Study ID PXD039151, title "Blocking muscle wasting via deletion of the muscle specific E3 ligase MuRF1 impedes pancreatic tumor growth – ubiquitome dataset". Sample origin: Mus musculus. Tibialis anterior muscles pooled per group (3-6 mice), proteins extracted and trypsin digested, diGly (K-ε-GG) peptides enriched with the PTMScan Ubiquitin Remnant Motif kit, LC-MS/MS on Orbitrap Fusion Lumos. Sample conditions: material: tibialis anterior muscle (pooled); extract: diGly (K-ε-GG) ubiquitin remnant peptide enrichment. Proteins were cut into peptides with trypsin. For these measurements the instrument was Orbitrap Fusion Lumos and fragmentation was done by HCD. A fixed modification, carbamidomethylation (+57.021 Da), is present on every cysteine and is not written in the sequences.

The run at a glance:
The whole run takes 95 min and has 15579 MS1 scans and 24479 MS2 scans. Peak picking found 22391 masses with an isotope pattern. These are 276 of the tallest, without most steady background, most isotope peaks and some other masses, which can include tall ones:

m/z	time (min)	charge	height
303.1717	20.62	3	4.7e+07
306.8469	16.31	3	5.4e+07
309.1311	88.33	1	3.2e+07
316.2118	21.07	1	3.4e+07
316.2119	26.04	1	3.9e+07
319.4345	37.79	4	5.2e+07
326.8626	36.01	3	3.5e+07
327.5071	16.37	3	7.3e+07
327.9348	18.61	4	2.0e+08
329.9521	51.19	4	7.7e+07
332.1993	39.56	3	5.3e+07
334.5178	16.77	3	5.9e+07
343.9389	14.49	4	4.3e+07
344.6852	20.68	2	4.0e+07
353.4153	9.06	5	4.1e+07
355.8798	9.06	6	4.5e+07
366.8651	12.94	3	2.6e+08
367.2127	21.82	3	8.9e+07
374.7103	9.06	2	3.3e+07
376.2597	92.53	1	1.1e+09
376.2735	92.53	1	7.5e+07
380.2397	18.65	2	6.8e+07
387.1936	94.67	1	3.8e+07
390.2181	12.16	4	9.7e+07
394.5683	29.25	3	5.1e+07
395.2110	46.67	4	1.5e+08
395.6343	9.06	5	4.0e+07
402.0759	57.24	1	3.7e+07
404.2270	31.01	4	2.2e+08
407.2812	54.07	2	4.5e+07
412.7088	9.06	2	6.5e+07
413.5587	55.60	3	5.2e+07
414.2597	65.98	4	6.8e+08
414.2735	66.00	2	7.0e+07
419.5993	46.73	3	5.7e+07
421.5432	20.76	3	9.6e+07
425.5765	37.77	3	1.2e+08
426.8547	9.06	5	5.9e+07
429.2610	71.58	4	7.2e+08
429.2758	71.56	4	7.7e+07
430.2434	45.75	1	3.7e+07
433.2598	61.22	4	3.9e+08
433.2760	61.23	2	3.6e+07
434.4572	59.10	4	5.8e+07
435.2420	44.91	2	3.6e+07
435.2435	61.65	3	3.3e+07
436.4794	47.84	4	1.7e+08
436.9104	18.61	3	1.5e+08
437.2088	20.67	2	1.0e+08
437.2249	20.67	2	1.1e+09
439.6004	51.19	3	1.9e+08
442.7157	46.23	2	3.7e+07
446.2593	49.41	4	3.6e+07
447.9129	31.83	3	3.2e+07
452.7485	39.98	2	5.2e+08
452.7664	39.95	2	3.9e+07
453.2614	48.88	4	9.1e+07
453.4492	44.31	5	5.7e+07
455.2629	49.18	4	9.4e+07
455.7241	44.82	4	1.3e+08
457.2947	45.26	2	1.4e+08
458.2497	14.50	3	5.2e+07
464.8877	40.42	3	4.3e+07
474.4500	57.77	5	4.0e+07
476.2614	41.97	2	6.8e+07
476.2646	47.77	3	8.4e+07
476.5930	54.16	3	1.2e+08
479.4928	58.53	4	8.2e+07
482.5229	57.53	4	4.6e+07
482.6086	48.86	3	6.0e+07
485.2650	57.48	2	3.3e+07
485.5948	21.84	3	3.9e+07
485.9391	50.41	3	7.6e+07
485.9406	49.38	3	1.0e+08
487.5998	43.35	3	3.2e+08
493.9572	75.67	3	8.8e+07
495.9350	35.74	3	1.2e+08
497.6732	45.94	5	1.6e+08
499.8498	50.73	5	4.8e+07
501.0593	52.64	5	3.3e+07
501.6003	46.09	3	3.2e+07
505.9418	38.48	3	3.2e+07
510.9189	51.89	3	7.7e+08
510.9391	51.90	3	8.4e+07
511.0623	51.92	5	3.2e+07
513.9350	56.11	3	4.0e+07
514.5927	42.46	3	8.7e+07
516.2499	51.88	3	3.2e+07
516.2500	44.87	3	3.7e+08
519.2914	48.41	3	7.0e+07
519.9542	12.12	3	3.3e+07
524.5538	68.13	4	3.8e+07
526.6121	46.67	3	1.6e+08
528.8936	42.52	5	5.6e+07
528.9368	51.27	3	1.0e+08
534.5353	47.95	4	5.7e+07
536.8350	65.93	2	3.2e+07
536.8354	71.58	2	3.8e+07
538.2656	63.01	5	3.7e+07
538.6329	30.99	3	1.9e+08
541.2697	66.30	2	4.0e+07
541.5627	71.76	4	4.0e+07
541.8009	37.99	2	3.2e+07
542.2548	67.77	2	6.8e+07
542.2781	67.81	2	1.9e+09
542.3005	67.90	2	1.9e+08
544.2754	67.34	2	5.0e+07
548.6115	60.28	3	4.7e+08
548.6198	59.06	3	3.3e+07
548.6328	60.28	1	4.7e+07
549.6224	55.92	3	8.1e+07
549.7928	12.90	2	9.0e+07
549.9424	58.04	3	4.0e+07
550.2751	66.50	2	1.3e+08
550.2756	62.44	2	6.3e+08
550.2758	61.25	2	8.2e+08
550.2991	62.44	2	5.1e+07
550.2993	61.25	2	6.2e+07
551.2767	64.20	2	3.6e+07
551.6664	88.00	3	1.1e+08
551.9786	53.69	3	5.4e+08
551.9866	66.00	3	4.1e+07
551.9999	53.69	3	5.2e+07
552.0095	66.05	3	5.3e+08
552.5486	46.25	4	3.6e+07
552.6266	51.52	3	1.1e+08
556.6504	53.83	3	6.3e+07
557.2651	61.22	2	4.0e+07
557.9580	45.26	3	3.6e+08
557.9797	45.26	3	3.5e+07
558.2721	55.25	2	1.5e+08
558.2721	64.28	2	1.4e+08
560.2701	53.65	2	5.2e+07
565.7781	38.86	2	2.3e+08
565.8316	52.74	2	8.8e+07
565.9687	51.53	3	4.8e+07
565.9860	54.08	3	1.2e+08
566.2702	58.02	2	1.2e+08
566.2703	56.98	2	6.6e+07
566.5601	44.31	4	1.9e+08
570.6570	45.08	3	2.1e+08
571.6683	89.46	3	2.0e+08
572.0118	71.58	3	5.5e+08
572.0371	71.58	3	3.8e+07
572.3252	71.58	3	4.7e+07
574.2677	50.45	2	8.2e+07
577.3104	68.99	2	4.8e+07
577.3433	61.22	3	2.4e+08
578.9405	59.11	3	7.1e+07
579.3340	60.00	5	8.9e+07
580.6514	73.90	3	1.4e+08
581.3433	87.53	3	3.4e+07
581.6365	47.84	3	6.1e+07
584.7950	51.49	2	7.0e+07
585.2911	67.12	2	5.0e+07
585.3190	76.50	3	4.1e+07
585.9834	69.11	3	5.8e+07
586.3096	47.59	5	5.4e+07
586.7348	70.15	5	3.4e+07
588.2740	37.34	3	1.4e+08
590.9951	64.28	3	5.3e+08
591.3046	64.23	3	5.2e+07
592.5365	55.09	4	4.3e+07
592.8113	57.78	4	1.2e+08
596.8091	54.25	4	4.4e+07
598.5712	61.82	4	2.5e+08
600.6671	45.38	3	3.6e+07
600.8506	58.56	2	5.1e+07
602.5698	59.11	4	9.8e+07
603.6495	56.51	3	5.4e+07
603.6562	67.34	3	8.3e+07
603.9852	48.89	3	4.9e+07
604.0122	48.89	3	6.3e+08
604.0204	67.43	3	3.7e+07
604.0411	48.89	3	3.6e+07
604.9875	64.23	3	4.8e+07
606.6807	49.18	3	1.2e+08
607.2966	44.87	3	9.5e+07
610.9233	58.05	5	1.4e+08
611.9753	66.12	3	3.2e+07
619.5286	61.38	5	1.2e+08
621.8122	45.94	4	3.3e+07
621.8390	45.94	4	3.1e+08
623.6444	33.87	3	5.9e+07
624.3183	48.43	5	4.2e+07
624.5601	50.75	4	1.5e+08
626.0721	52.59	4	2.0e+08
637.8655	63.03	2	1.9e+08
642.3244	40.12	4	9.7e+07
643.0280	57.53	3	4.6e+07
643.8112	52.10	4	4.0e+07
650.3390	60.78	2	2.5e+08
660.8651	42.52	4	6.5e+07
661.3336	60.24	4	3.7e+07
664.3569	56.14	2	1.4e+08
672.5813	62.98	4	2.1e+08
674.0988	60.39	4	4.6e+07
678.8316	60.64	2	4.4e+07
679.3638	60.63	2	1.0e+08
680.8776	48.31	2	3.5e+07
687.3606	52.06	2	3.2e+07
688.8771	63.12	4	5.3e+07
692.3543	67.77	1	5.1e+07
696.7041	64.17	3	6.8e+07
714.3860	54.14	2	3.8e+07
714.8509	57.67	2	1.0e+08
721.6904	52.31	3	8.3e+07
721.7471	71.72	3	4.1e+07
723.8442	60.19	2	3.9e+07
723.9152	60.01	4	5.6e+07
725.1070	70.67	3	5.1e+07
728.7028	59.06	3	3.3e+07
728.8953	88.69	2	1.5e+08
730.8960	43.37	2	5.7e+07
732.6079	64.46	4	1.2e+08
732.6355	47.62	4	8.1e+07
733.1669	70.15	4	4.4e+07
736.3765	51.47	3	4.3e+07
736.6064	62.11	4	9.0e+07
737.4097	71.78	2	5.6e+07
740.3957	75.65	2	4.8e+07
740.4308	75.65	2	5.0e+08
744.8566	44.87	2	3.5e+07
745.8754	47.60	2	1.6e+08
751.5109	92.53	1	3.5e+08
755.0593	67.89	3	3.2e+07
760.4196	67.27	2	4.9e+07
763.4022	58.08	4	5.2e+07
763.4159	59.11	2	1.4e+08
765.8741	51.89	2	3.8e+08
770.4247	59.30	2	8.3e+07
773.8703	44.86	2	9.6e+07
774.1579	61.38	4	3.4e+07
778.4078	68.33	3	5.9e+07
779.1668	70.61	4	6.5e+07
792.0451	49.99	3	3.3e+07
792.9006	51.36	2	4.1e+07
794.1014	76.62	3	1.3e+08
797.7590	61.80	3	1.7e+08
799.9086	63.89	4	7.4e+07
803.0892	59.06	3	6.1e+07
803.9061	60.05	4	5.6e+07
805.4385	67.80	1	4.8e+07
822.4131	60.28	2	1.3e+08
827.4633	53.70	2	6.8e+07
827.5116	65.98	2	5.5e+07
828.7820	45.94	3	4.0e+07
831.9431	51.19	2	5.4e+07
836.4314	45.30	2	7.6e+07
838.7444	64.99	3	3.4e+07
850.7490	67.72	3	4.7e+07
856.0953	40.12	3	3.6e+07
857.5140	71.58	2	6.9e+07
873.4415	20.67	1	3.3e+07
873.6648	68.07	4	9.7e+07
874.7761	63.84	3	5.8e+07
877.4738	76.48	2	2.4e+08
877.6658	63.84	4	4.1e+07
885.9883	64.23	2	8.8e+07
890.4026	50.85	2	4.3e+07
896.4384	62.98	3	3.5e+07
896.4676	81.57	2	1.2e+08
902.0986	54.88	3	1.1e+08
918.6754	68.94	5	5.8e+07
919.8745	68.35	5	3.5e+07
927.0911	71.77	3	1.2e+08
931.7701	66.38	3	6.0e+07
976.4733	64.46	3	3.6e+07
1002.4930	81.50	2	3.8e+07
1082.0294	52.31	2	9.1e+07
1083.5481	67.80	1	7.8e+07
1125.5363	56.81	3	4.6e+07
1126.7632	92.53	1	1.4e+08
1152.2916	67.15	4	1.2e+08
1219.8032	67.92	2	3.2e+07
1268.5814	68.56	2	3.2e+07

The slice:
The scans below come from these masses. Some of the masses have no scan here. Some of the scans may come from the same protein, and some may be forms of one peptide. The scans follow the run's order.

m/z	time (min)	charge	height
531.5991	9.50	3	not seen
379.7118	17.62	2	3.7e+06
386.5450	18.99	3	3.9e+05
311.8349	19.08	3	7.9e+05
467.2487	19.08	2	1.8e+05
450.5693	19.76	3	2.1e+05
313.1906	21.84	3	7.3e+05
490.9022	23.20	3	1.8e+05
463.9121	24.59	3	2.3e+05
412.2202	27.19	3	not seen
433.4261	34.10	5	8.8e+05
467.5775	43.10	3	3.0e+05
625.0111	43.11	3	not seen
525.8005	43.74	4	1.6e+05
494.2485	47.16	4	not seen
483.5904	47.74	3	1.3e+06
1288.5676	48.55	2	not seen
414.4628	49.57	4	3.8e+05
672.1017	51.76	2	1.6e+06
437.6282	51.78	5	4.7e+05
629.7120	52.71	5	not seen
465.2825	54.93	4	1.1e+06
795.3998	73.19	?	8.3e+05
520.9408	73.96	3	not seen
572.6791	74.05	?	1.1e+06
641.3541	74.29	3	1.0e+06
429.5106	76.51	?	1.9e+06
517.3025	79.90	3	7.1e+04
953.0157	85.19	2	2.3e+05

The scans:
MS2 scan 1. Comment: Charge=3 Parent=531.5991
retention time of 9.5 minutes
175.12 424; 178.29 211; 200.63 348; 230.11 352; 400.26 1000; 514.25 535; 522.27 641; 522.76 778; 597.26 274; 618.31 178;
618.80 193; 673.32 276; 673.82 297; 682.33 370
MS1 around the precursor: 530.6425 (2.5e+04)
Best match: TQQHYYEKDPKR (0.90)
What each peak is:
175.12: y1 +R
400.26: y3 +PK
200.63: y3^2+
618.31: y9^2+
682.33: y10^2+ +Q
230.11: b2 +TQ
597.26: b9^2+
673.32: y10-18^2+
673.82: y10-17^2+
618.80: y9^2+ iso1

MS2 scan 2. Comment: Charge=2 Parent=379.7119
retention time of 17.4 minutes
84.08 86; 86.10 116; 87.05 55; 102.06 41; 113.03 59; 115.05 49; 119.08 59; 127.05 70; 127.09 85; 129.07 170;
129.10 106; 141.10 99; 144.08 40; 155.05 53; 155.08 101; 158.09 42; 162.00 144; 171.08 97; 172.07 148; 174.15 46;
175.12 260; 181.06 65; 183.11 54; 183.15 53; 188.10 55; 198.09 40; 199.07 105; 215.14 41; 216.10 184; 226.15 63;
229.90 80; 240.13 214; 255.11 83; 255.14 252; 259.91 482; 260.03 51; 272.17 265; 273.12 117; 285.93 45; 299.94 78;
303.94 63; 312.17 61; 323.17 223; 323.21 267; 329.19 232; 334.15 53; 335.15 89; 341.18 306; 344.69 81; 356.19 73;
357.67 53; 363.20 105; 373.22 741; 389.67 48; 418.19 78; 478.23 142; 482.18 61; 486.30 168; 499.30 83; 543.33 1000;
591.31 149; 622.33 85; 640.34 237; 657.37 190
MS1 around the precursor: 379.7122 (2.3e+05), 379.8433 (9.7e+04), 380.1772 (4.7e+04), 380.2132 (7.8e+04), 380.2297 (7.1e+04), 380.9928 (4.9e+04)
Best match: TNGITPR (0.99)
What each peak is:
175.12: y1 +R
272.17: y2 +P
373.22: y3 +T
486.30: y4 +I
543.33: y5 +G
657.37: y6 +N
216.10: b2 +TN
273.12: b3 +G
158.09: y1-17
255.14: y2-17
356.19: y3-17
640.34: y6-17
198.09: b2-18
199.07: b2-17
255.11: b3-18
188.10: a2
144.08: int. NG-28
172.07: int. NG
215.14: int. IT
86.10: immonium L/I
87.05: immonium N

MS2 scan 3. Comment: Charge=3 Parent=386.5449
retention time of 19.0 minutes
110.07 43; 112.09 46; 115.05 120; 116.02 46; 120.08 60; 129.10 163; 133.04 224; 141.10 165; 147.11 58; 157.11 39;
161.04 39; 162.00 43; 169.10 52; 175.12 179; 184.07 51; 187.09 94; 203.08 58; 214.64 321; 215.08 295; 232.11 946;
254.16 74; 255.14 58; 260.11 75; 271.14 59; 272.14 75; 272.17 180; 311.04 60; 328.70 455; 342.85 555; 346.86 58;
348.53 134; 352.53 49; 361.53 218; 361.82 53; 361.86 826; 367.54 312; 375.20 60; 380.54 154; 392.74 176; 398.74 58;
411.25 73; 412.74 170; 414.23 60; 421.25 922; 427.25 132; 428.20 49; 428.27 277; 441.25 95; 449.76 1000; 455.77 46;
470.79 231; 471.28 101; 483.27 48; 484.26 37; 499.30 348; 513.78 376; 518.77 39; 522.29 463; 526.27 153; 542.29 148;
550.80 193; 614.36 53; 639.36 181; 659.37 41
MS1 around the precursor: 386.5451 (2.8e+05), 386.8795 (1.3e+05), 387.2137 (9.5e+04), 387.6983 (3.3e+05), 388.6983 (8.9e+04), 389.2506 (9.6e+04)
Best match: CVK(gg)LDRPR (0.99)
What each peak is:
175.12: y1 +R
272.17: y2 +P
428.27: y3 +R
214.64: y3^2+
328.70: y5^2+ +LD
449.76: y6^2+ +K(gg)
499.30: y7^2+ +V
260.11: b2 +CV
157.11: y1-18
254.16: y2-18
255.14: y2-17
411.25: y3-17
526.27: y4-17
639.36: y5-17
441.25: y6-17^2+
133.04: a1
232.11: a2
380.54: precursor-18^3+
112.09: immonium R-17

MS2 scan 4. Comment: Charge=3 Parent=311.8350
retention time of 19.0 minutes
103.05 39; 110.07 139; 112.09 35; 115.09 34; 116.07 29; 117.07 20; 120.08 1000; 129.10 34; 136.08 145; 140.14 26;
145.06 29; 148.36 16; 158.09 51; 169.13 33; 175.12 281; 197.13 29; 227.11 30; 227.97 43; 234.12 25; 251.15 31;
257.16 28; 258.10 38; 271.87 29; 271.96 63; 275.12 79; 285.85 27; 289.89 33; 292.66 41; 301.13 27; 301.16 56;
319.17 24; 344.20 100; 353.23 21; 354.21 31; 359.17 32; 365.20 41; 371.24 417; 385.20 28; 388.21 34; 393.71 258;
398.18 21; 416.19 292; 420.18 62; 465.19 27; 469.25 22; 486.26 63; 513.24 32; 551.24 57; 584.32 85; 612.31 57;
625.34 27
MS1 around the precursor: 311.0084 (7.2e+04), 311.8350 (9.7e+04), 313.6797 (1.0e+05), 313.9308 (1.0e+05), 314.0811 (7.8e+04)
Best match: FGSRDPVR (0.98)
What each peak is:
175.12: y1 +R
371.24: y3 +PV
486.26: y4 +D
365.20: y6^2+ +SR
393.71: y7^2+ +G
158.09: y1-17
257.16: y2-17
353.23: y3-18
354.21: y3-17
625.34: y5-17
117.07: int. GS-28
145.06: int. GS
169.13: int. PV-28
197.13: int. PV
301.16: int. GSR
416.19: int. GSRD
112.09: immonium R-17
120.08: immonium F

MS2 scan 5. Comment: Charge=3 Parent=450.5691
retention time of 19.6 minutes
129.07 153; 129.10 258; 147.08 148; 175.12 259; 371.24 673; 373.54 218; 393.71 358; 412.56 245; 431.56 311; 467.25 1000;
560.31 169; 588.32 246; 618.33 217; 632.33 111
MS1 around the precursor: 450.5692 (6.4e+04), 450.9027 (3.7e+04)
Compared with scan 4, the neutral mass is about 416.20 Da heavier. Recurring here: that scan's y1, y3 and y7^2+.
Best match: SSK(gg)FGSRDPVR (0.99)
What each peak is:
175.12: y1 +R
371.24: y3 +PV
393.71: y7^2+
467.25: y8^2+ +F
588.32: y9^2+ +K(gg)
147.08: a2

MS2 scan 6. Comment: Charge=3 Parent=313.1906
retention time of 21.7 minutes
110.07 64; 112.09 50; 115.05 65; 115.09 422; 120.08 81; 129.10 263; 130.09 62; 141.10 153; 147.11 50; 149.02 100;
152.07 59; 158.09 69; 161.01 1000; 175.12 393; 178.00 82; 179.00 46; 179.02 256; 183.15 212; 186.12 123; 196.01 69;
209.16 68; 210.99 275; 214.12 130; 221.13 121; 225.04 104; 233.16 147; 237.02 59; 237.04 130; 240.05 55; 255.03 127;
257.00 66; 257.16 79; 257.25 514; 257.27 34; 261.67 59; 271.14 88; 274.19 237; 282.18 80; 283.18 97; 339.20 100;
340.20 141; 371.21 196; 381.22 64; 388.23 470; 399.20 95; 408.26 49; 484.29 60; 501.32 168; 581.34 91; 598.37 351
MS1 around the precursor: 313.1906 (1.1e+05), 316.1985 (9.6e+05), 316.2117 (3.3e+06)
Best match: PK(gg)PINVR (0.95)
What each peak is:
175.12: y1 +R
274.19: y2 +V
388.23: y3 +N
501.32: y4 +I
598.37: y5 +P
340.20: b2 +PK(gg)
158.09: y1-17
257.16: y2-17
371.21: y3-17
484.29: y4-17
581.34: y5-17
112.09: immonium R-17

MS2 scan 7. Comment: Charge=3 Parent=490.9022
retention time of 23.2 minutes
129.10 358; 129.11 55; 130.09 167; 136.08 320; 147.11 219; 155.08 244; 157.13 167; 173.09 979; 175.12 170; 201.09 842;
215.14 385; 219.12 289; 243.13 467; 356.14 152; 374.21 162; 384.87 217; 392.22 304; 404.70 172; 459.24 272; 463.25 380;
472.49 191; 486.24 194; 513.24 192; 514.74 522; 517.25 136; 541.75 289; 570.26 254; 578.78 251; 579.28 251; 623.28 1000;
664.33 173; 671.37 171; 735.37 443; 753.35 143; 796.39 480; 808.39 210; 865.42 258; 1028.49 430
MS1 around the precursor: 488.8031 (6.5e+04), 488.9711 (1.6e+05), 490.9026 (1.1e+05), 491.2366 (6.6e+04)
Best match: AELEYK(gg)CASSAK (0.99)
What each peak is:
147.11: y1 +K
392.22: y4 +SSA
463.25: y5 +A
623.28: y6 +C
865.42: y7 +K(gg)
1028.49: y8 +Y
514.74: y8^2+
201.09: b2 +AE
129.10: y1-18
130.09: y1-17
570.26: y9-18^2+
173.09: a2
215.14: int. EL-28
243.13: int. EL
136.08: immonium Y

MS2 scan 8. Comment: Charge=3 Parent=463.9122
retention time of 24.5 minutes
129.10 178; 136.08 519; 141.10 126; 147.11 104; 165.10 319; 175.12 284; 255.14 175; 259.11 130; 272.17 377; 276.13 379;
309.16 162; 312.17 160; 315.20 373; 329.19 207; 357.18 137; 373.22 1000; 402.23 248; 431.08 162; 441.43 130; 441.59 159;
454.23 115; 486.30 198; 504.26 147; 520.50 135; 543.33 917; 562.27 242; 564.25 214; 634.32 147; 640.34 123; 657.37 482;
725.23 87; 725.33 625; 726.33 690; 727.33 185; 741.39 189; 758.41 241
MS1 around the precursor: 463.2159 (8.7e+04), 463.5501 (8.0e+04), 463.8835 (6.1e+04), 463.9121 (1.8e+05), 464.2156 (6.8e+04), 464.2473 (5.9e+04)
Relative to scan 2, this peptide measures about 631.31 Da heavier. The peaks in common include scan 2's y1, y2, y3, y4, y5 and y6.
Best match: FQNK(gg)TNGITPR (0.99)
What each peak is:
175.12: y1 +R
272.17: y2 +P
373.22: y3 +T
486.30: y4 +I
543.33: y5 +G
657.37: y6 +N
758.41: y7 +T
276.13: b2 +FQ
255.14: y2-17
640.34: y6-17
741.39: y7-17
259.11: b2-17

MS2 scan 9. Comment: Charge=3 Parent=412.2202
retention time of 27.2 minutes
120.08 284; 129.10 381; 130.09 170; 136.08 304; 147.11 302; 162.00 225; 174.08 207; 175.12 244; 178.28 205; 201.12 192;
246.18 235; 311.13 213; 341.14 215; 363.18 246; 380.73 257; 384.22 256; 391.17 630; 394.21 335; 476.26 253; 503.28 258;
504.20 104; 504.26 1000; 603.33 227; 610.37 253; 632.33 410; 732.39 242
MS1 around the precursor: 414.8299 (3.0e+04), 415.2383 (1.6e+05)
Best match: RM(ox)SLVEEGAVK (0.99)
What each peak is:
147.11: y1 +K
246.18: y2 +V
503.28: y5 +EGA
632.33: y6 +E
391.17: b3 +RM(ox)S
504.26: b4 +L
603.33: b5 +V
732.39: b6 +E
129.10: y1-18
130.09: y1-17
363.18: a3
476.26: a4
201.12: int. SL

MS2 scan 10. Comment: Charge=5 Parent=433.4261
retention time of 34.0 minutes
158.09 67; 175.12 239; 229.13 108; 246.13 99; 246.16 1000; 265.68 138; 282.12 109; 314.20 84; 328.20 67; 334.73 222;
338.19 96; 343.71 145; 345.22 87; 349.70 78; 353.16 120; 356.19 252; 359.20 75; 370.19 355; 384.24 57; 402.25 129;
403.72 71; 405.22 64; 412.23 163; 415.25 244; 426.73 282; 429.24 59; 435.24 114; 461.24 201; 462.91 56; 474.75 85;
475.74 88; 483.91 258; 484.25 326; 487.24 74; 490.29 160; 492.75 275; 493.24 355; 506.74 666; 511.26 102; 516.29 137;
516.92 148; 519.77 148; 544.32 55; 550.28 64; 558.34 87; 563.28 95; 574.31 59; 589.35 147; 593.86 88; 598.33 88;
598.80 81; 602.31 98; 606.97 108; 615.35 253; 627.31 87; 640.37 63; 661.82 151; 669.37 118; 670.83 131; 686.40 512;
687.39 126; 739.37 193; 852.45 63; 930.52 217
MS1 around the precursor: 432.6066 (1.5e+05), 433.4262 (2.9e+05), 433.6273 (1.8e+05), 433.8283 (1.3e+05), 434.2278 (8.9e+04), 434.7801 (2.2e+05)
Best match: RINM(ox)AHLCIAGSHAVNGVAR (0.99)
What each peak is:
175.12: y1 +R
246.16: y2 +A
345.22: y3 +V
402.25: y4 +G
516.29: y5 +N
615.35: y6 +V
686.40: y7 +A
412.23: y8^2+ +H
519.77: y11^2+ +AGS
384.24: b3 +RIN
602.31: b5 +M(ox)A
739.37: b6 +H
370.19: b6^2+
852.45: b7 +L
426.73: b7^2+
506.74: b8^2+ +C
563.28: b9^2+ +I
598.80: b10^2+ +A
627.31: b11^2+ +G
670.83: b12^2+ +S
493.24: b13^3+ +H
516.92: b14^3+ +A
606.97: b17^3+ +VNG
158.09: y1-17
229.13: y2-17
328.20: y3-17
598.33: y6-17
669.37: y7-17
403.72: y8-17^2+
475.74: y10-17^2+
511.26: y11-17^2+
661.82: b12-18^2+
574.31: a5
282.12: int. GSH
353.16: int. AGSH

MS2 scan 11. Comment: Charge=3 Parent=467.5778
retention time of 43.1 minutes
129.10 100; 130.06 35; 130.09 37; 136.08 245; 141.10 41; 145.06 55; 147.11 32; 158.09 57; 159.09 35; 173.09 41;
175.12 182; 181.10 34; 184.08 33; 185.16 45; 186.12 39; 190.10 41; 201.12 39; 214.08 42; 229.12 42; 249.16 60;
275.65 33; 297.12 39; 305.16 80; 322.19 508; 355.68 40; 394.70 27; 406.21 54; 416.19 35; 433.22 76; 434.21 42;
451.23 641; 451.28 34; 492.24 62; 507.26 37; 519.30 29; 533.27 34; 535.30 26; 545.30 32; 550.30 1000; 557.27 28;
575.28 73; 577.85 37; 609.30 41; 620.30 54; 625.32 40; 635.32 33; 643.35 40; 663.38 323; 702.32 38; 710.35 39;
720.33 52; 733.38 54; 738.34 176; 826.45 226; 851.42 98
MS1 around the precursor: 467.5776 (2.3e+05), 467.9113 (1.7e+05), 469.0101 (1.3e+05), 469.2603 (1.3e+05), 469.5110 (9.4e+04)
Best match: GSSTK(gg)YLVEFR (0.99)
What each peak is:
175.12: y1 +R
322.19: y2 +F
451.23: y3 +E
550.30: y4 +V
275.65: y4^2+
663.38: y5 +L
826.45: y6 +Y
145.06: b2 +GS
575.28: b5 +STK(gg)
738.34: b6 +Y
851.42: b7 +L
158.09: y1-17
305.16: y2-17
433.22: y3-18
434.21: y3-17
533.27: y4-17
214.08: b3-18
557.27: b5-18
720.33: b6-18
710.35: a6
201.12: int. VE-28
229.12: int. VE
406.21: int. K(gg)Y
519.30: int. K(gg)YL
136.08: immonium Y

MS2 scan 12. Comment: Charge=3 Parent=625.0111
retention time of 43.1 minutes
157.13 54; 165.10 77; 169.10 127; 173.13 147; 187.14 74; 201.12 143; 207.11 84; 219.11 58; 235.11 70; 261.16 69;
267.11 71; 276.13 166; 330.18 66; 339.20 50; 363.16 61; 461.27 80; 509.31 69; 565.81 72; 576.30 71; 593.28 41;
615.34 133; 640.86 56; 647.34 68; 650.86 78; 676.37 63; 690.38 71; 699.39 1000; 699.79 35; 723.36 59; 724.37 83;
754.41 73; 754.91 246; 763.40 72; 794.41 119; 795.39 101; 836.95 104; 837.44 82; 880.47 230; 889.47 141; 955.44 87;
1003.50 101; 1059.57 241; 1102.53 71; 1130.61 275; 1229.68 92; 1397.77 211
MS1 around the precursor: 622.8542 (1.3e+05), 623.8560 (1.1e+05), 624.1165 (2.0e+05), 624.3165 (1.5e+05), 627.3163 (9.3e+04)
Best match: ISFQPAVAGIK(gg)ADKADK (0.98)
What each peak is:
461.27: y4
576.30: y5 +D
647.34: y6 +A
889.47: y7 +K(gg)
1059.57: y9 +GI
1130.61: y10 +A
565.81: y10^2+
1229.68: y11 +V
615.34: y11^2+
650.86: y12^2+ +A
1397.77: y13 +P
699.39: y13^2+
836.95: y15^2+ +FQ
880.47: y16^2+ +S
201.12: b2 +IS
690.38: y13-18^2+
754.41: y14-18^2+
754.91: y14-17^2+
330.18: b3-18
640.86: b12-17^2+
173.13: a2
169.10: int. PA
207.11: int. SF-28
235.11: int. SF
276.13: int. FQ
339.20: int. PAVA
363.16: int. SFQ
509.31: int. PAVAGI

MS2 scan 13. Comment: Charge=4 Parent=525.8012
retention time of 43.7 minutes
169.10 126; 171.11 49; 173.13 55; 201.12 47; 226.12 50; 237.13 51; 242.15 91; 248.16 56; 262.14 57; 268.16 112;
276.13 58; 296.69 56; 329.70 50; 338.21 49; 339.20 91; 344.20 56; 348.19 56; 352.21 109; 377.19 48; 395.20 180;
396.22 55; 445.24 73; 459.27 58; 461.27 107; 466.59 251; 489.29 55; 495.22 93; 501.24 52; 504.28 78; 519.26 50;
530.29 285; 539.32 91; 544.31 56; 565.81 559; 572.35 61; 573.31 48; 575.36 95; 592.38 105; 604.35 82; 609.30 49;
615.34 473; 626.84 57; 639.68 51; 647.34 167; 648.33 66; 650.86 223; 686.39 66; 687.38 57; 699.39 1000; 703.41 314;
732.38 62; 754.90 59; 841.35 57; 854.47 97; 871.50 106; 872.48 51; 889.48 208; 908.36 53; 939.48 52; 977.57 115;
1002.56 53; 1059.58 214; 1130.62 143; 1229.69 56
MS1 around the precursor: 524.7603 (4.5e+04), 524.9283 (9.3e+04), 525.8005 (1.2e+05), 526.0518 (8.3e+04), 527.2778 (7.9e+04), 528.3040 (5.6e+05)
Relative to scan 12, the neutral mass is about 227.16 Da heavier. The peaks in common include scan 12's y7, y9, y10, y10^2+, y11, y11^2+, y12^2+ and y13^2+.
Best match: VKISFQPAVAGIK(gg)ADKADK (0.99)
What each peak is:
262.14: y2 +DK
461.27: y4 +KA
647.34: y6 +AD
889.48: y7 +K(gg)
445.24: y7^2+
1002.56: y8 +I
1059.58: y9 +G
530.29: y9^2+
1130.62: y10 +A
565.81: y10^2+
1229.69: y11 +V
615.34: y11^2+
650.86: y12^2+ +A
699.39: y13^2+ +P
466.59: y13^3+
575.36: b5
703.41: b6 +Q
352.21: b6^2+
871.50: b8 +PA
754.90: y14-17^2+
686.39: b6-17
854.47: b8-17
169.10: int. PA
171.11: int. AV
173.13: int. IS-28
201.12: int. IS
226.12: int. QP
242.15: int. AVA
268.16: int. PAV
276.13: int. FQ
339.20: int. PAVA
348.19: int. ISF

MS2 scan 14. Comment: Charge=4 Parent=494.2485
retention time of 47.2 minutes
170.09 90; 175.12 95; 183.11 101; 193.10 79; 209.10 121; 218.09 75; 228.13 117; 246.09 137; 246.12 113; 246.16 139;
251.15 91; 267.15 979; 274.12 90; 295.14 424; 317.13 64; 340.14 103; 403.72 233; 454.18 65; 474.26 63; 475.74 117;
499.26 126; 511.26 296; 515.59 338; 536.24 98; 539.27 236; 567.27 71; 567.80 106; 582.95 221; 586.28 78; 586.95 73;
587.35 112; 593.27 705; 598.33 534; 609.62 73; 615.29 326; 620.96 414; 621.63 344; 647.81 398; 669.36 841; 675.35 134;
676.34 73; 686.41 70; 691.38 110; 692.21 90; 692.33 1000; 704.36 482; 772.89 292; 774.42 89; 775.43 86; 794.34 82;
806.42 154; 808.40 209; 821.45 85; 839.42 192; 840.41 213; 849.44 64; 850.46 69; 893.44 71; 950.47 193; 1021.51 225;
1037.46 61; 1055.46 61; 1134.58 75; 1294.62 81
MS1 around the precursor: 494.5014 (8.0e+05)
Best match: INMAHLCIAGSHAVN(-nh3)GVAR (0.70) / something else (0.30)
What each peak is:
175.12: y1 +R
246.16: y2 +A
499.26: y5 +N(-nh3)GV
598.33: y6 +V
669.36: y7 +A
806.42: y8 +H
403.72: y8^2+
950.47: y10 +GS
475.74: y10^2+
1021.51: y11 +A
511.26: y11^2+
567.80: y12^2+ +I
1294.62: y13 +C
647.81: y13^2+
704.36: y14^2+ +L
772.89: y15^2+ +H
515.59: y15^3+
808.40: y16^2+ +A
539.27: y16^3+
582.95: y17^3+ +M
620.96: y18^3+ +N
228.13: b2 +IN
567.27: b5 +MAH
209.10: int. AH
218.09: int. NM-28
246.09: int. NM
246.12: int. LC-28
251.15: int. HL
274.12: int. LC
317.13: int. NMA
340.14: int. MAH
454.18: int. NMAH

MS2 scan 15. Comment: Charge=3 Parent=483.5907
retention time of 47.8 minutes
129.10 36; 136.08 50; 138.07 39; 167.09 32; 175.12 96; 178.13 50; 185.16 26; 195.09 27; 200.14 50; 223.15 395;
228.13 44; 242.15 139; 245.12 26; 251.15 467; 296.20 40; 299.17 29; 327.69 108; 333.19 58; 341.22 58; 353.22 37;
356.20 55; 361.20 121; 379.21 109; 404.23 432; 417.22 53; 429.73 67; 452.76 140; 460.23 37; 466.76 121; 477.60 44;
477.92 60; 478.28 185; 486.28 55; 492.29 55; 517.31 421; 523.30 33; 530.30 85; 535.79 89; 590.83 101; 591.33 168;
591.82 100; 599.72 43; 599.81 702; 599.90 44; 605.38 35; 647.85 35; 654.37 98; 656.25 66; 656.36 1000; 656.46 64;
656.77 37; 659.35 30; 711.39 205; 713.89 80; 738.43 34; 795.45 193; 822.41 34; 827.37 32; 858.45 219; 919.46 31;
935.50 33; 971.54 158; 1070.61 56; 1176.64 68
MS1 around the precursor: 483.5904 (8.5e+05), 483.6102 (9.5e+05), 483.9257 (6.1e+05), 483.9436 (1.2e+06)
Best match: HLQIIYEINQR and a sodium ion in place of a proton (+21.982 Da), position not fixed by the fragments (0.90)
What each peak is:
175.12: y1 +R
417.22: y3 +NQ
530.30: y4 +I
535.79: y8^2+
599.81: y9^2+ +Q
656.36: y10^2+ +L
251.15: b2 +HL
379.21: b3 +Q
492.29: b4 +I
605.38: b5 +I
919.46: b7 +YE(na)
460.23: b7^2+
827.37: y6-17
647.85: y10-17^2+
361.20: b3-18
223.15: a2
477.92: precursor-17^3+
200.14: int. IN-28
228.13: int. IN
242.15: int. LQ
136.08: immonium Y

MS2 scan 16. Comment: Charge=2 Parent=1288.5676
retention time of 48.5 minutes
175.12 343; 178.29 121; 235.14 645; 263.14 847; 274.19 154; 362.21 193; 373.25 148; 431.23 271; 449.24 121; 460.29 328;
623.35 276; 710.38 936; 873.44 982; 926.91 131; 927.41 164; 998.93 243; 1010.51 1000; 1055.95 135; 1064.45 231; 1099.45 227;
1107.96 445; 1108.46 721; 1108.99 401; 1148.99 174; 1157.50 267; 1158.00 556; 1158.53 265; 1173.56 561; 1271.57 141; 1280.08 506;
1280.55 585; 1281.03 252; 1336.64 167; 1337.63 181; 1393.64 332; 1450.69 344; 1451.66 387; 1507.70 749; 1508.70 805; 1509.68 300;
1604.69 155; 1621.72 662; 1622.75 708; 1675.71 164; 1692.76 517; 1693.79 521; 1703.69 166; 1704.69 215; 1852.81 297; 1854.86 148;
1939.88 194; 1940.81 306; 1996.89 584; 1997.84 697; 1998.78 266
Best match: YVVSMGSCANGGGYYHYSYSVVR (0.99)
What each peak is:
175.12: y1 +R
274.19: y2 +V
373.25: y3 +V
460.29: y4 +S
623.35: y5 +Y
710.38: y6 +S
873.44: y7 +Y
1010.51: y8 +H
1173.56: y9 +Y
1336.64: y10 +Y
1393.64: y11 +G
1450.69: y12 +G
1507.70: y13 +G
1621.72: y14 +N
1692.76: y15 +A
1852.81: y16 +C
926.91: y16^2+
1996.89: y18 +GS
998.93: y18^2+
1064.45: y19^2+ +M
1107.96: y20^2+ +S
1157.50: y21^2+ +V
263.14: b2 +YV
362.21: b3 +V
449.24: b4 +S
1703.69: b16
1604.69: y14-17
1055.95: y19-17^2+
1099.45: y20-17^2+
1148.99: y21-17^2+
431.23: b4-18
1108.46: b11-18
235.14: a2
1675.71: a16
1280.08: precursor-17^2+
927.41: y16^2+ iso1
1158.00: y21^2+ iso1
1508.70: y13 iso1
1704.69: b16 iso1

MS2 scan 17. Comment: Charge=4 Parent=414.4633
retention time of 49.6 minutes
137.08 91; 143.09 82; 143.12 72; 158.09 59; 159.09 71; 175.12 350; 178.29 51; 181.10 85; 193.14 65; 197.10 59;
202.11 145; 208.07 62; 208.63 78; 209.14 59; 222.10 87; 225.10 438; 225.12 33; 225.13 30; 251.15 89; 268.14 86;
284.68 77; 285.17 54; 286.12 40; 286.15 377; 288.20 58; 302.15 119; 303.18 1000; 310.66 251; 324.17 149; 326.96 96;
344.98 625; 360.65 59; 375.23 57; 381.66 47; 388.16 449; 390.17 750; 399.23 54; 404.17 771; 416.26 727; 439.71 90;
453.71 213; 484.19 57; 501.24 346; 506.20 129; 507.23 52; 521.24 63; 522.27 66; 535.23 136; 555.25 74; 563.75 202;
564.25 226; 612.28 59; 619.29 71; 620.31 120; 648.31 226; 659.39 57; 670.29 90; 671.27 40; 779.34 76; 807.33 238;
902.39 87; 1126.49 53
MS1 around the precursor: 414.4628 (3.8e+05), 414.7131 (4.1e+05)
Best match: SHVCWHVYGLLQR (0.99)
What each peak is:
175.12: y1 +R
303.18: y2 +Q
416.26: y3 +L
208.63: y3^2+
225.10: b2 +SH
324.17: b3 +V
807.33: b6 +CWH
404.17: b6^2+
453.71: b7^2+ +V
535.23: b8^2+ +Y
1126.49: b9 +G
563.75: b9^2+
158.09: y1-17
285.17: y2-18
286.15: y2-17
399.23: y3-17
197.10: a2
779.34: a6
159.09: immonium W
564.25: b9^2+ iso1

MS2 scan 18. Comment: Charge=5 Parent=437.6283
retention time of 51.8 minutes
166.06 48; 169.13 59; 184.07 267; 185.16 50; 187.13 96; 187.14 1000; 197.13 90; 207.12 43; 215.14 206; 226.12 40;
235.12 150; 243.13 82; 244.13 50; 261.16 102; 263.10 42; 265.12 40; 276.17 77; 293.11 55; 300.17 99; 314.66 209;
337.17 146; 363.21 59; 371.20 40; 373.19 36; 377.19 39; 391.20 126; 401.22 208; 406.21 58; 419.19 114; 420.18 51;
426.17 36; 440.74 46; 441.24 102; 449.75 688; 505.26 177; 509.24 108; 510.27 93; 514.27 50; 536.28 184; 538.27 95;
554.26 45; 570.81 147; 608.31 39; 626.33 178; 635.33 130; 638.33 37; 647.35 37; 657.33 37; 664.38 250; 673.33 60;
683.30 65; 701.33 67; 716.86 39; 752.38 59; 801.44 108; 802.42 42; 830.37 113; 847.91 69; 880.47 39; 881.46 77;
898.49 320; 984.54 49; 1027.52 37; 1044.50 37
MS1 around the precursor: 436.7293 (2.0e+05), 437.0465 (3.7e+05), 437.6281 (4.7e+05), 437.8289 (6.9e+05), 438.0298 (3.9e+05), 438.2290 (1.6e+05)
Best match: TIFKDFYELEPHKFQNK (0.99)
What each peak is:
261.16: y2 +NK
536.28: y4 +FQ
664.38: y5 +K
801.44: y6 +H
401.22: y6^2+
898.49: y7 +P
449.75: y7^2+
300.17: y7^3+
1027.52: y8 +E
514.27: y8^2+
570.81: y9^2+ +L
635.33: y10^2+ +E
716.86: y11^2+ +Y
847.91: y13^2+ +DF
608.31: y14^3+ +K
657.33: y15^3+ +F
215.14: b2 +TI
752.38: b6
1044.50: b8 +YE
244.13: y2-17
371.20: y3-18
647.35: y5-17
881.46: y7-17
441.24: y7-17^2+
505.26: y8-18^2+
626.33: y10-18^2+
197.13: b2-18
187.14: a2
207.12: int. PH-28
235.12: int. PH
243.13: int. EL
263.10: int. DF
265.12: int. YE-28
276.17: int. FK
293.11: int. YE
391.20: int. FKD
426.17: int. DFY
538.27: int. FKDF
554.26: int. KDFY

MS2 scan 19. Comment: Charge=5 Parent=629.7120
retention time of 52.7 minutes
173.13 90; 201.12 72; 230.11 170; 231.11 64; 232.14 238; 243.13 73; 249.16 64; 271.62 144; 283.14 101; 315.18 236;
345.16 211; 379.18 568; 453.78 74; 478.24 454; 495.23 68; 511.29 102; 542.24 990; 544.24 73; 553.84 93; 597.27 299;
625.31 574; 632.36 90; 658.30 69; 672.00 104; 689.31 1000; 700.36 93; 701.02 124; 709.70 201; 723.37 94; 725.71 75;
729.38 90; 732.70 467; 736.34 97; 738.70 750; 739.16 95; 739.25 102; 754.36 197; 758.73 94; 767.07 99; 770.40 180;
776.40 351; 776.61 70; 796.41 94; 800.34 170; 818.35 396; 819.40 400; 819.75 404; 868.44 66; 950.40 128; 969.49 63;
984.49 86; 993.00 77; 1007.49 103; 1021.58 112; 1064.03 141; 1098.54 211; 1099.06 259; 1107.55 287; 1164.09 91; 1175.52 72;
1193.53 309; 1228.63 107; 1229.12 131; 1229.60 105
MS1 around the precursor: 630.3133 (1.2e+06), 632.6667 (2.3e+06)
Best match: TQQHYYEKDPKRIYYLSLEFYM(ox)GR (0.99)
What each peak is:
232.14: y2 +GR
379.18: y3 +M(ox)
542.24: y4 +Y
271.62: y4^2+
689.31: y5 +F
345.16: y5^2+
818.35: y6 +E
230.11: b2 +TQ
495.23: b4 +QH
658.30: b5 +Y
950.40: b7 +YE
1193.53: b9 +KD
597.27: b9^2+
1007.49: b15^2+
672.00: b15^3+
1064.03: b16^2+ +L
709.70: b16^3+
1107.55: b17^2+ +S
738.70: b17^3+
1164.09: b18^2+ +L
776.40: b18^3+
1228.63: b19^2+ +E
868.44: b20^3+ +F
315.18: y3-64
478.24: y4-64
625.31: y5-64
754.36: y6-64
800.34: y6-18
1175.52: b9-18
1098.54: b17-18^2+
1099.06: b17-17^2+
173.13: int. LS-28
201.12: int. LS
243.13: int. LE

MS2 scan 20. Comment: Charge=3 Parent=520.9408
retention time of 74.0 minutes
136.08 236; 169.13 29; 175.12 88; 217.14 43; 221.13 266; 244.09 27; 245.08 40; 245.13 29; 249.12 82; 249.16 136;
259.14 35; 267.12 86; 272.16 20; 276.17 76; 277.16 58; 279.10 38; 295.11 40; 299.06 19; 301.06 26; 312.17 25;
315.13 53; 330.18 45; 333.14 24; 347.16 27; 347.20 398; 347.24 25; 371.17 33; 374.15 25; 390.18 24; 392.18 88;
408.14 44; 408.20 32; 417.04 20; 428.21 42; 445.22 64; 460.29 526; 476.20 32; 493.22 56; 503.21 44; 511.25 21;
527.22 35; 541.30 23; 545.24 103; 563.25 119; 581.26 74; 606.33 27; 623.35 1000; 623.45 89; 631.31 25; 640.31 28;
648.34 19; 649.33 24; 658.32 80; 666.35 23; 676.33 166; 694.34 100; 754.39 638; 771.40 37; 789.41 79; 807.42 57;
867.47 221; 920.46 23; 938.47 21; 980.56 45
Best match: TFSSSALLMYLATR (0.99)
What each peak is:
175.12: y1 +R
276.17: y2 +T
347.20: y3 +A
460.29: y4 +L
623.35: y5 +Y
312.17: y5^2+
754.39: y6 +M
867.47: y7 +L
980.56: y8 +L
249.12: b2 +TF
581.26: b6
694.34: b7 +L
807.42: b8 +L
938.47: b9 +M
259.14: y2-17
330.18: y3-17
606.33: y5-17
648.34: y12-17^2+
563.25: b6-18
676.33: b7-18
789.41: b8-18
920.46: b9-18
221.13: a2
666.35: a7
217.14: int. LM-28
245.13: int. LM
249.16: int. YL-28
267.12: int. MY-28
272.16: int. SAL
277.16: int. YL
295.11: int. MY
333.14: int. SSSA
136.08: immonium Y

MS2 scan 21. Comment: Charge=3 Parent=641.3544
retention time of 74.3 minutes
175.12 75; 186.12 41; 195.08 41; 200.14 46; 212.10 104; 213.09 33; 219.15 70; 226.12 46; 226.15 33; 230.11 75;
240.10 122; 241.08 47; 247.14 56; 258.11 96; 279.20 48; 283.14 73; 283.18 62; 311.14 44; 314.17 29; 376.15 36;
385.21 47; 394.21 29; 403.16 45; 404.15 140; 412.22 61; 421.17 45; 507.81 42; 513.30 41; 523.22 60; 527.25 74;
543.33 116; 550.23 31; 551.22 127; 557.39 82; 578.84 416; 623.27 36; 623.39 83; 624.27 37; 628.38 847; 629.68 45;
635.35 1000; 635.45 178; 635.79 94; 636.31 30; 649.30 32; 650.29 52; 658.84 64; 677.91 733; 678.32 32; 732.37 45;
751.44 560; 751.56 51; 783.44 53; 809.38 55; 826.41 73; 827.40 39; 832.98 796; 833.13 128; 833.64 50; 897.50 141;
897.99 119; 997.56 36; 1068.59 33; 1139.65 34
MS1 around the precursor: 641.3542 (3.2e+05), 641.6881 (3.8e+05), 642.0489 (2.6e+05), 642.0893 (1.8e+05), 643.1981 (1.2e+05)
Best match: QEYFVVAATLQDIIRR (0.99)
What each peak is:
175.12: y1 +R
557.39: y4 +IIR
279.20: y4^2+
507.81: y8^2+
543.33: y9^2+ +A
578.84: y10^2+ +A
628.38: y11^2+ +V
677.91: y12^2+ +V
751.44: y13^2+ +F
832.98: y14^2+ +Y
897.50: y15^2+ +E
258.11: b2 +QE
421.17: b3 +Y
783.44: y6-17
1139.65: y10-17
240.10: b2-18
241.08: b2-17
403.16: b3-18
404.15: b3-17
550.23: b4-18
551.22: b4-17
649.30: b5-18
650.29: b5-17
230.11: a2
635.35: precursor-18^3+
219.15: int. FV-28
247.14: int. FV
311.14: int. YF

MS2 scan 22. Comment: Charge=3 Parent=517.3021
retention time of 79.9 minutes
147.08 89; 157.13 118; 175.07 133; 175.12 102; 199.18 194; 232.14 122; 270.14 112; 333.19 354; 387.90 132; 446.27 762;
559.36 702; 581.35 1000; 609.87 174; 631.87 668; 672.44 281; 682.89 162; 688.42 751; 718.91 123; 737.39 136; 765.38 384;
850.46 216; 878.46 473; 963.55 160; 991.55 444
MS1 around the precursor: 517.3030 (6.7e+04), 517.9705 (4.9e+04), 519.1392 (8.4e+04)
Best match: GKFLLM(ox)LQSVK(gg)R (0.80) / GKFLLLM(ox)QSVK(gg)R (0.05) / something else (0.15)
Two adjacent residues could be the other way round.
What each peak is (best match):
175.12: y1 +R
991.55: y7
682.89: y10^2+ +FLL
333.19: b3 +GKF
446.27: b4 +L
559.36: b5 +L

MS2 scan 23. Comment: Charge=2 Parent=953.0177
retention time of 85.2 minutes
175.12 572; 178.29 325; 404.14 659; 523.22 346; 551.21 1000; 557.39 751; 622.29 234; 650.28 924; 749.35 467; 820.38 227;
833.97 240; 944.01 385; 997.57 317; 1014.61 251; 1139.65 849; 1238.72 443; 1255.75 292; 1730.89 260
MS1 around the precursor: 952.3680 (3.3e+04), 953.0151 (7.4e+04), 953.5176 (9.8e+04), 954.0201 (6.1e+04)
Against scan 21, this peptide measures about 17.02 Da lighter. The peaks in common include that scan's y1 and y4. Moved by the same mass: scan 21's b3 to 404.14.
Best match: (pyro)-QEYFVVAATLQDIIRR (0.99)
What each peak is:
175.12: y1 +R
557.39: y4 +IIR
1255.75: y11
404.14: b3 +(pyro)-QEY
551.21: b4 +F
650.28: b5 +V
749.35: b6 +V
820.38: b7 +A
1730.89: b15
997.57: y8-17
1139.65: y10-17
1238.72: y11-17
523.22: a4
622.29: a5
944.01: precursor-18^2+

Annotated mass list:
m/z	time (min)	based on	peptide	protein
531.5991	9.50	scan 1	TQQHYYEKDPKR	Pygm
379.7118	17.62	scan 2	TNGITPR	Pygm (or a close relative)
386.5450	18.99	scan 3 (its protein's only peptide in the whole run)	CVK(gg)LDRPR	Prkar1b (or a close relative) (rests on one peptide)
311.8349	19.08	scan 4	FGSRDPVR	Pygm
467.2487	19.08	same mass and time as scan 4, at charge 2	FGSRDPVR	Pygm
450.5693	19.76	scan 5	SSK(gg)FGSRDPVR	Pygm
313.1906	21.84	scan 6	PK(gg)PINVR	Rdx (or a close relative)
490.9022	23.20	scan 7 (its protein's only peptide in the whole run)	AELEYK(gg)CASSAK	Thbd (rests on one peptide)
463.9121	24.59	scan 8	FQNK(gg)TNGITPR	Pygm (or a close relative)
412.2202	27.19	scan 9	RM(ox)SLVEEGAVK	Pygm
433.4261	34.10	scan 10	RINM(ox)AHLCIAGSHAVNGVAR	Pygm
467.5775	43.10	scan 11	GSSTK(gg)YLVEFR	Adrm1
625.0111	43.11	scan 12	ISFQPAVAGIK(gg)ADKADK	Itm2c
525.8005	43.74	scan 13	VKISFQPAVAGIK(gg)ADKADK	Itm2c
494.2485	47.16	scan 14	INMAHLCIAGSHAVN(-nh3)GVAR (uncertain)	Pygm, if the peptide is right
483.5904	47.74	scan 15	HLQIIYEINQR with a sodium ion in place of a proton (+21.982 Da) (unlocalised)	Pygm
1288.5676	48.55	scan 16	YVVSMGSCANGGGYYHYSYSVVR	Ndufs7
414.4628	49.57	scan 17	SHVCWHVYGLLQR	Naa16 (or a close relative)
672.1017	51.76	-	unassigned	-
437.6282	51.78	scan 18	TIFKDFYELEPHKFQNK	Pygm
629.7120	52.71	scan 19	TQQHYYEKDPKRIYYLSLEFYM(ox)GR	Pygm
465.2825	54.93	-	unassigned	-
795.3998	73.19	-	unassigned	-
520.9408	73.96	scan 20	TFSSSALLMYLATR	Lama2
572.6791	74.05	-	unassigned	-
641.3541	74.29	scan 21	QEYFVVAATLQDIIRR	Pygm (or a close relative)
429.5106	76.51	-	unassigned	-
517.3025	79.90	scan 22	GKFLLM(ox)LQSVK(gg)R (uncertain)	Naa16, if the peptide is right
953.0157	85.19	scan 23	(pyro)-QEYFVVAATLQDIIRR	Pygm (or a close relative)

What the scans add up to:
- Scans 1, 2, 4, 5, 8, 9, 10, 15, 18, 19, 21 and 23: 11 peptides of Glycogen phosphorylase, muscle form (Pygm, Q9WUB3). These scans cover residues 71-94, 296-311, 314-324, 400-410, 428-458 and 467-490 of its 842 residues. 3 of the peptides could also come from a close relative. Scan 14 may belong here too.
- Scans 12 and 13: 2 peptides of Integral membrane protein 2C (Itm2c, Q91VK4). These scans cover residues 2-20 of its 269 residues.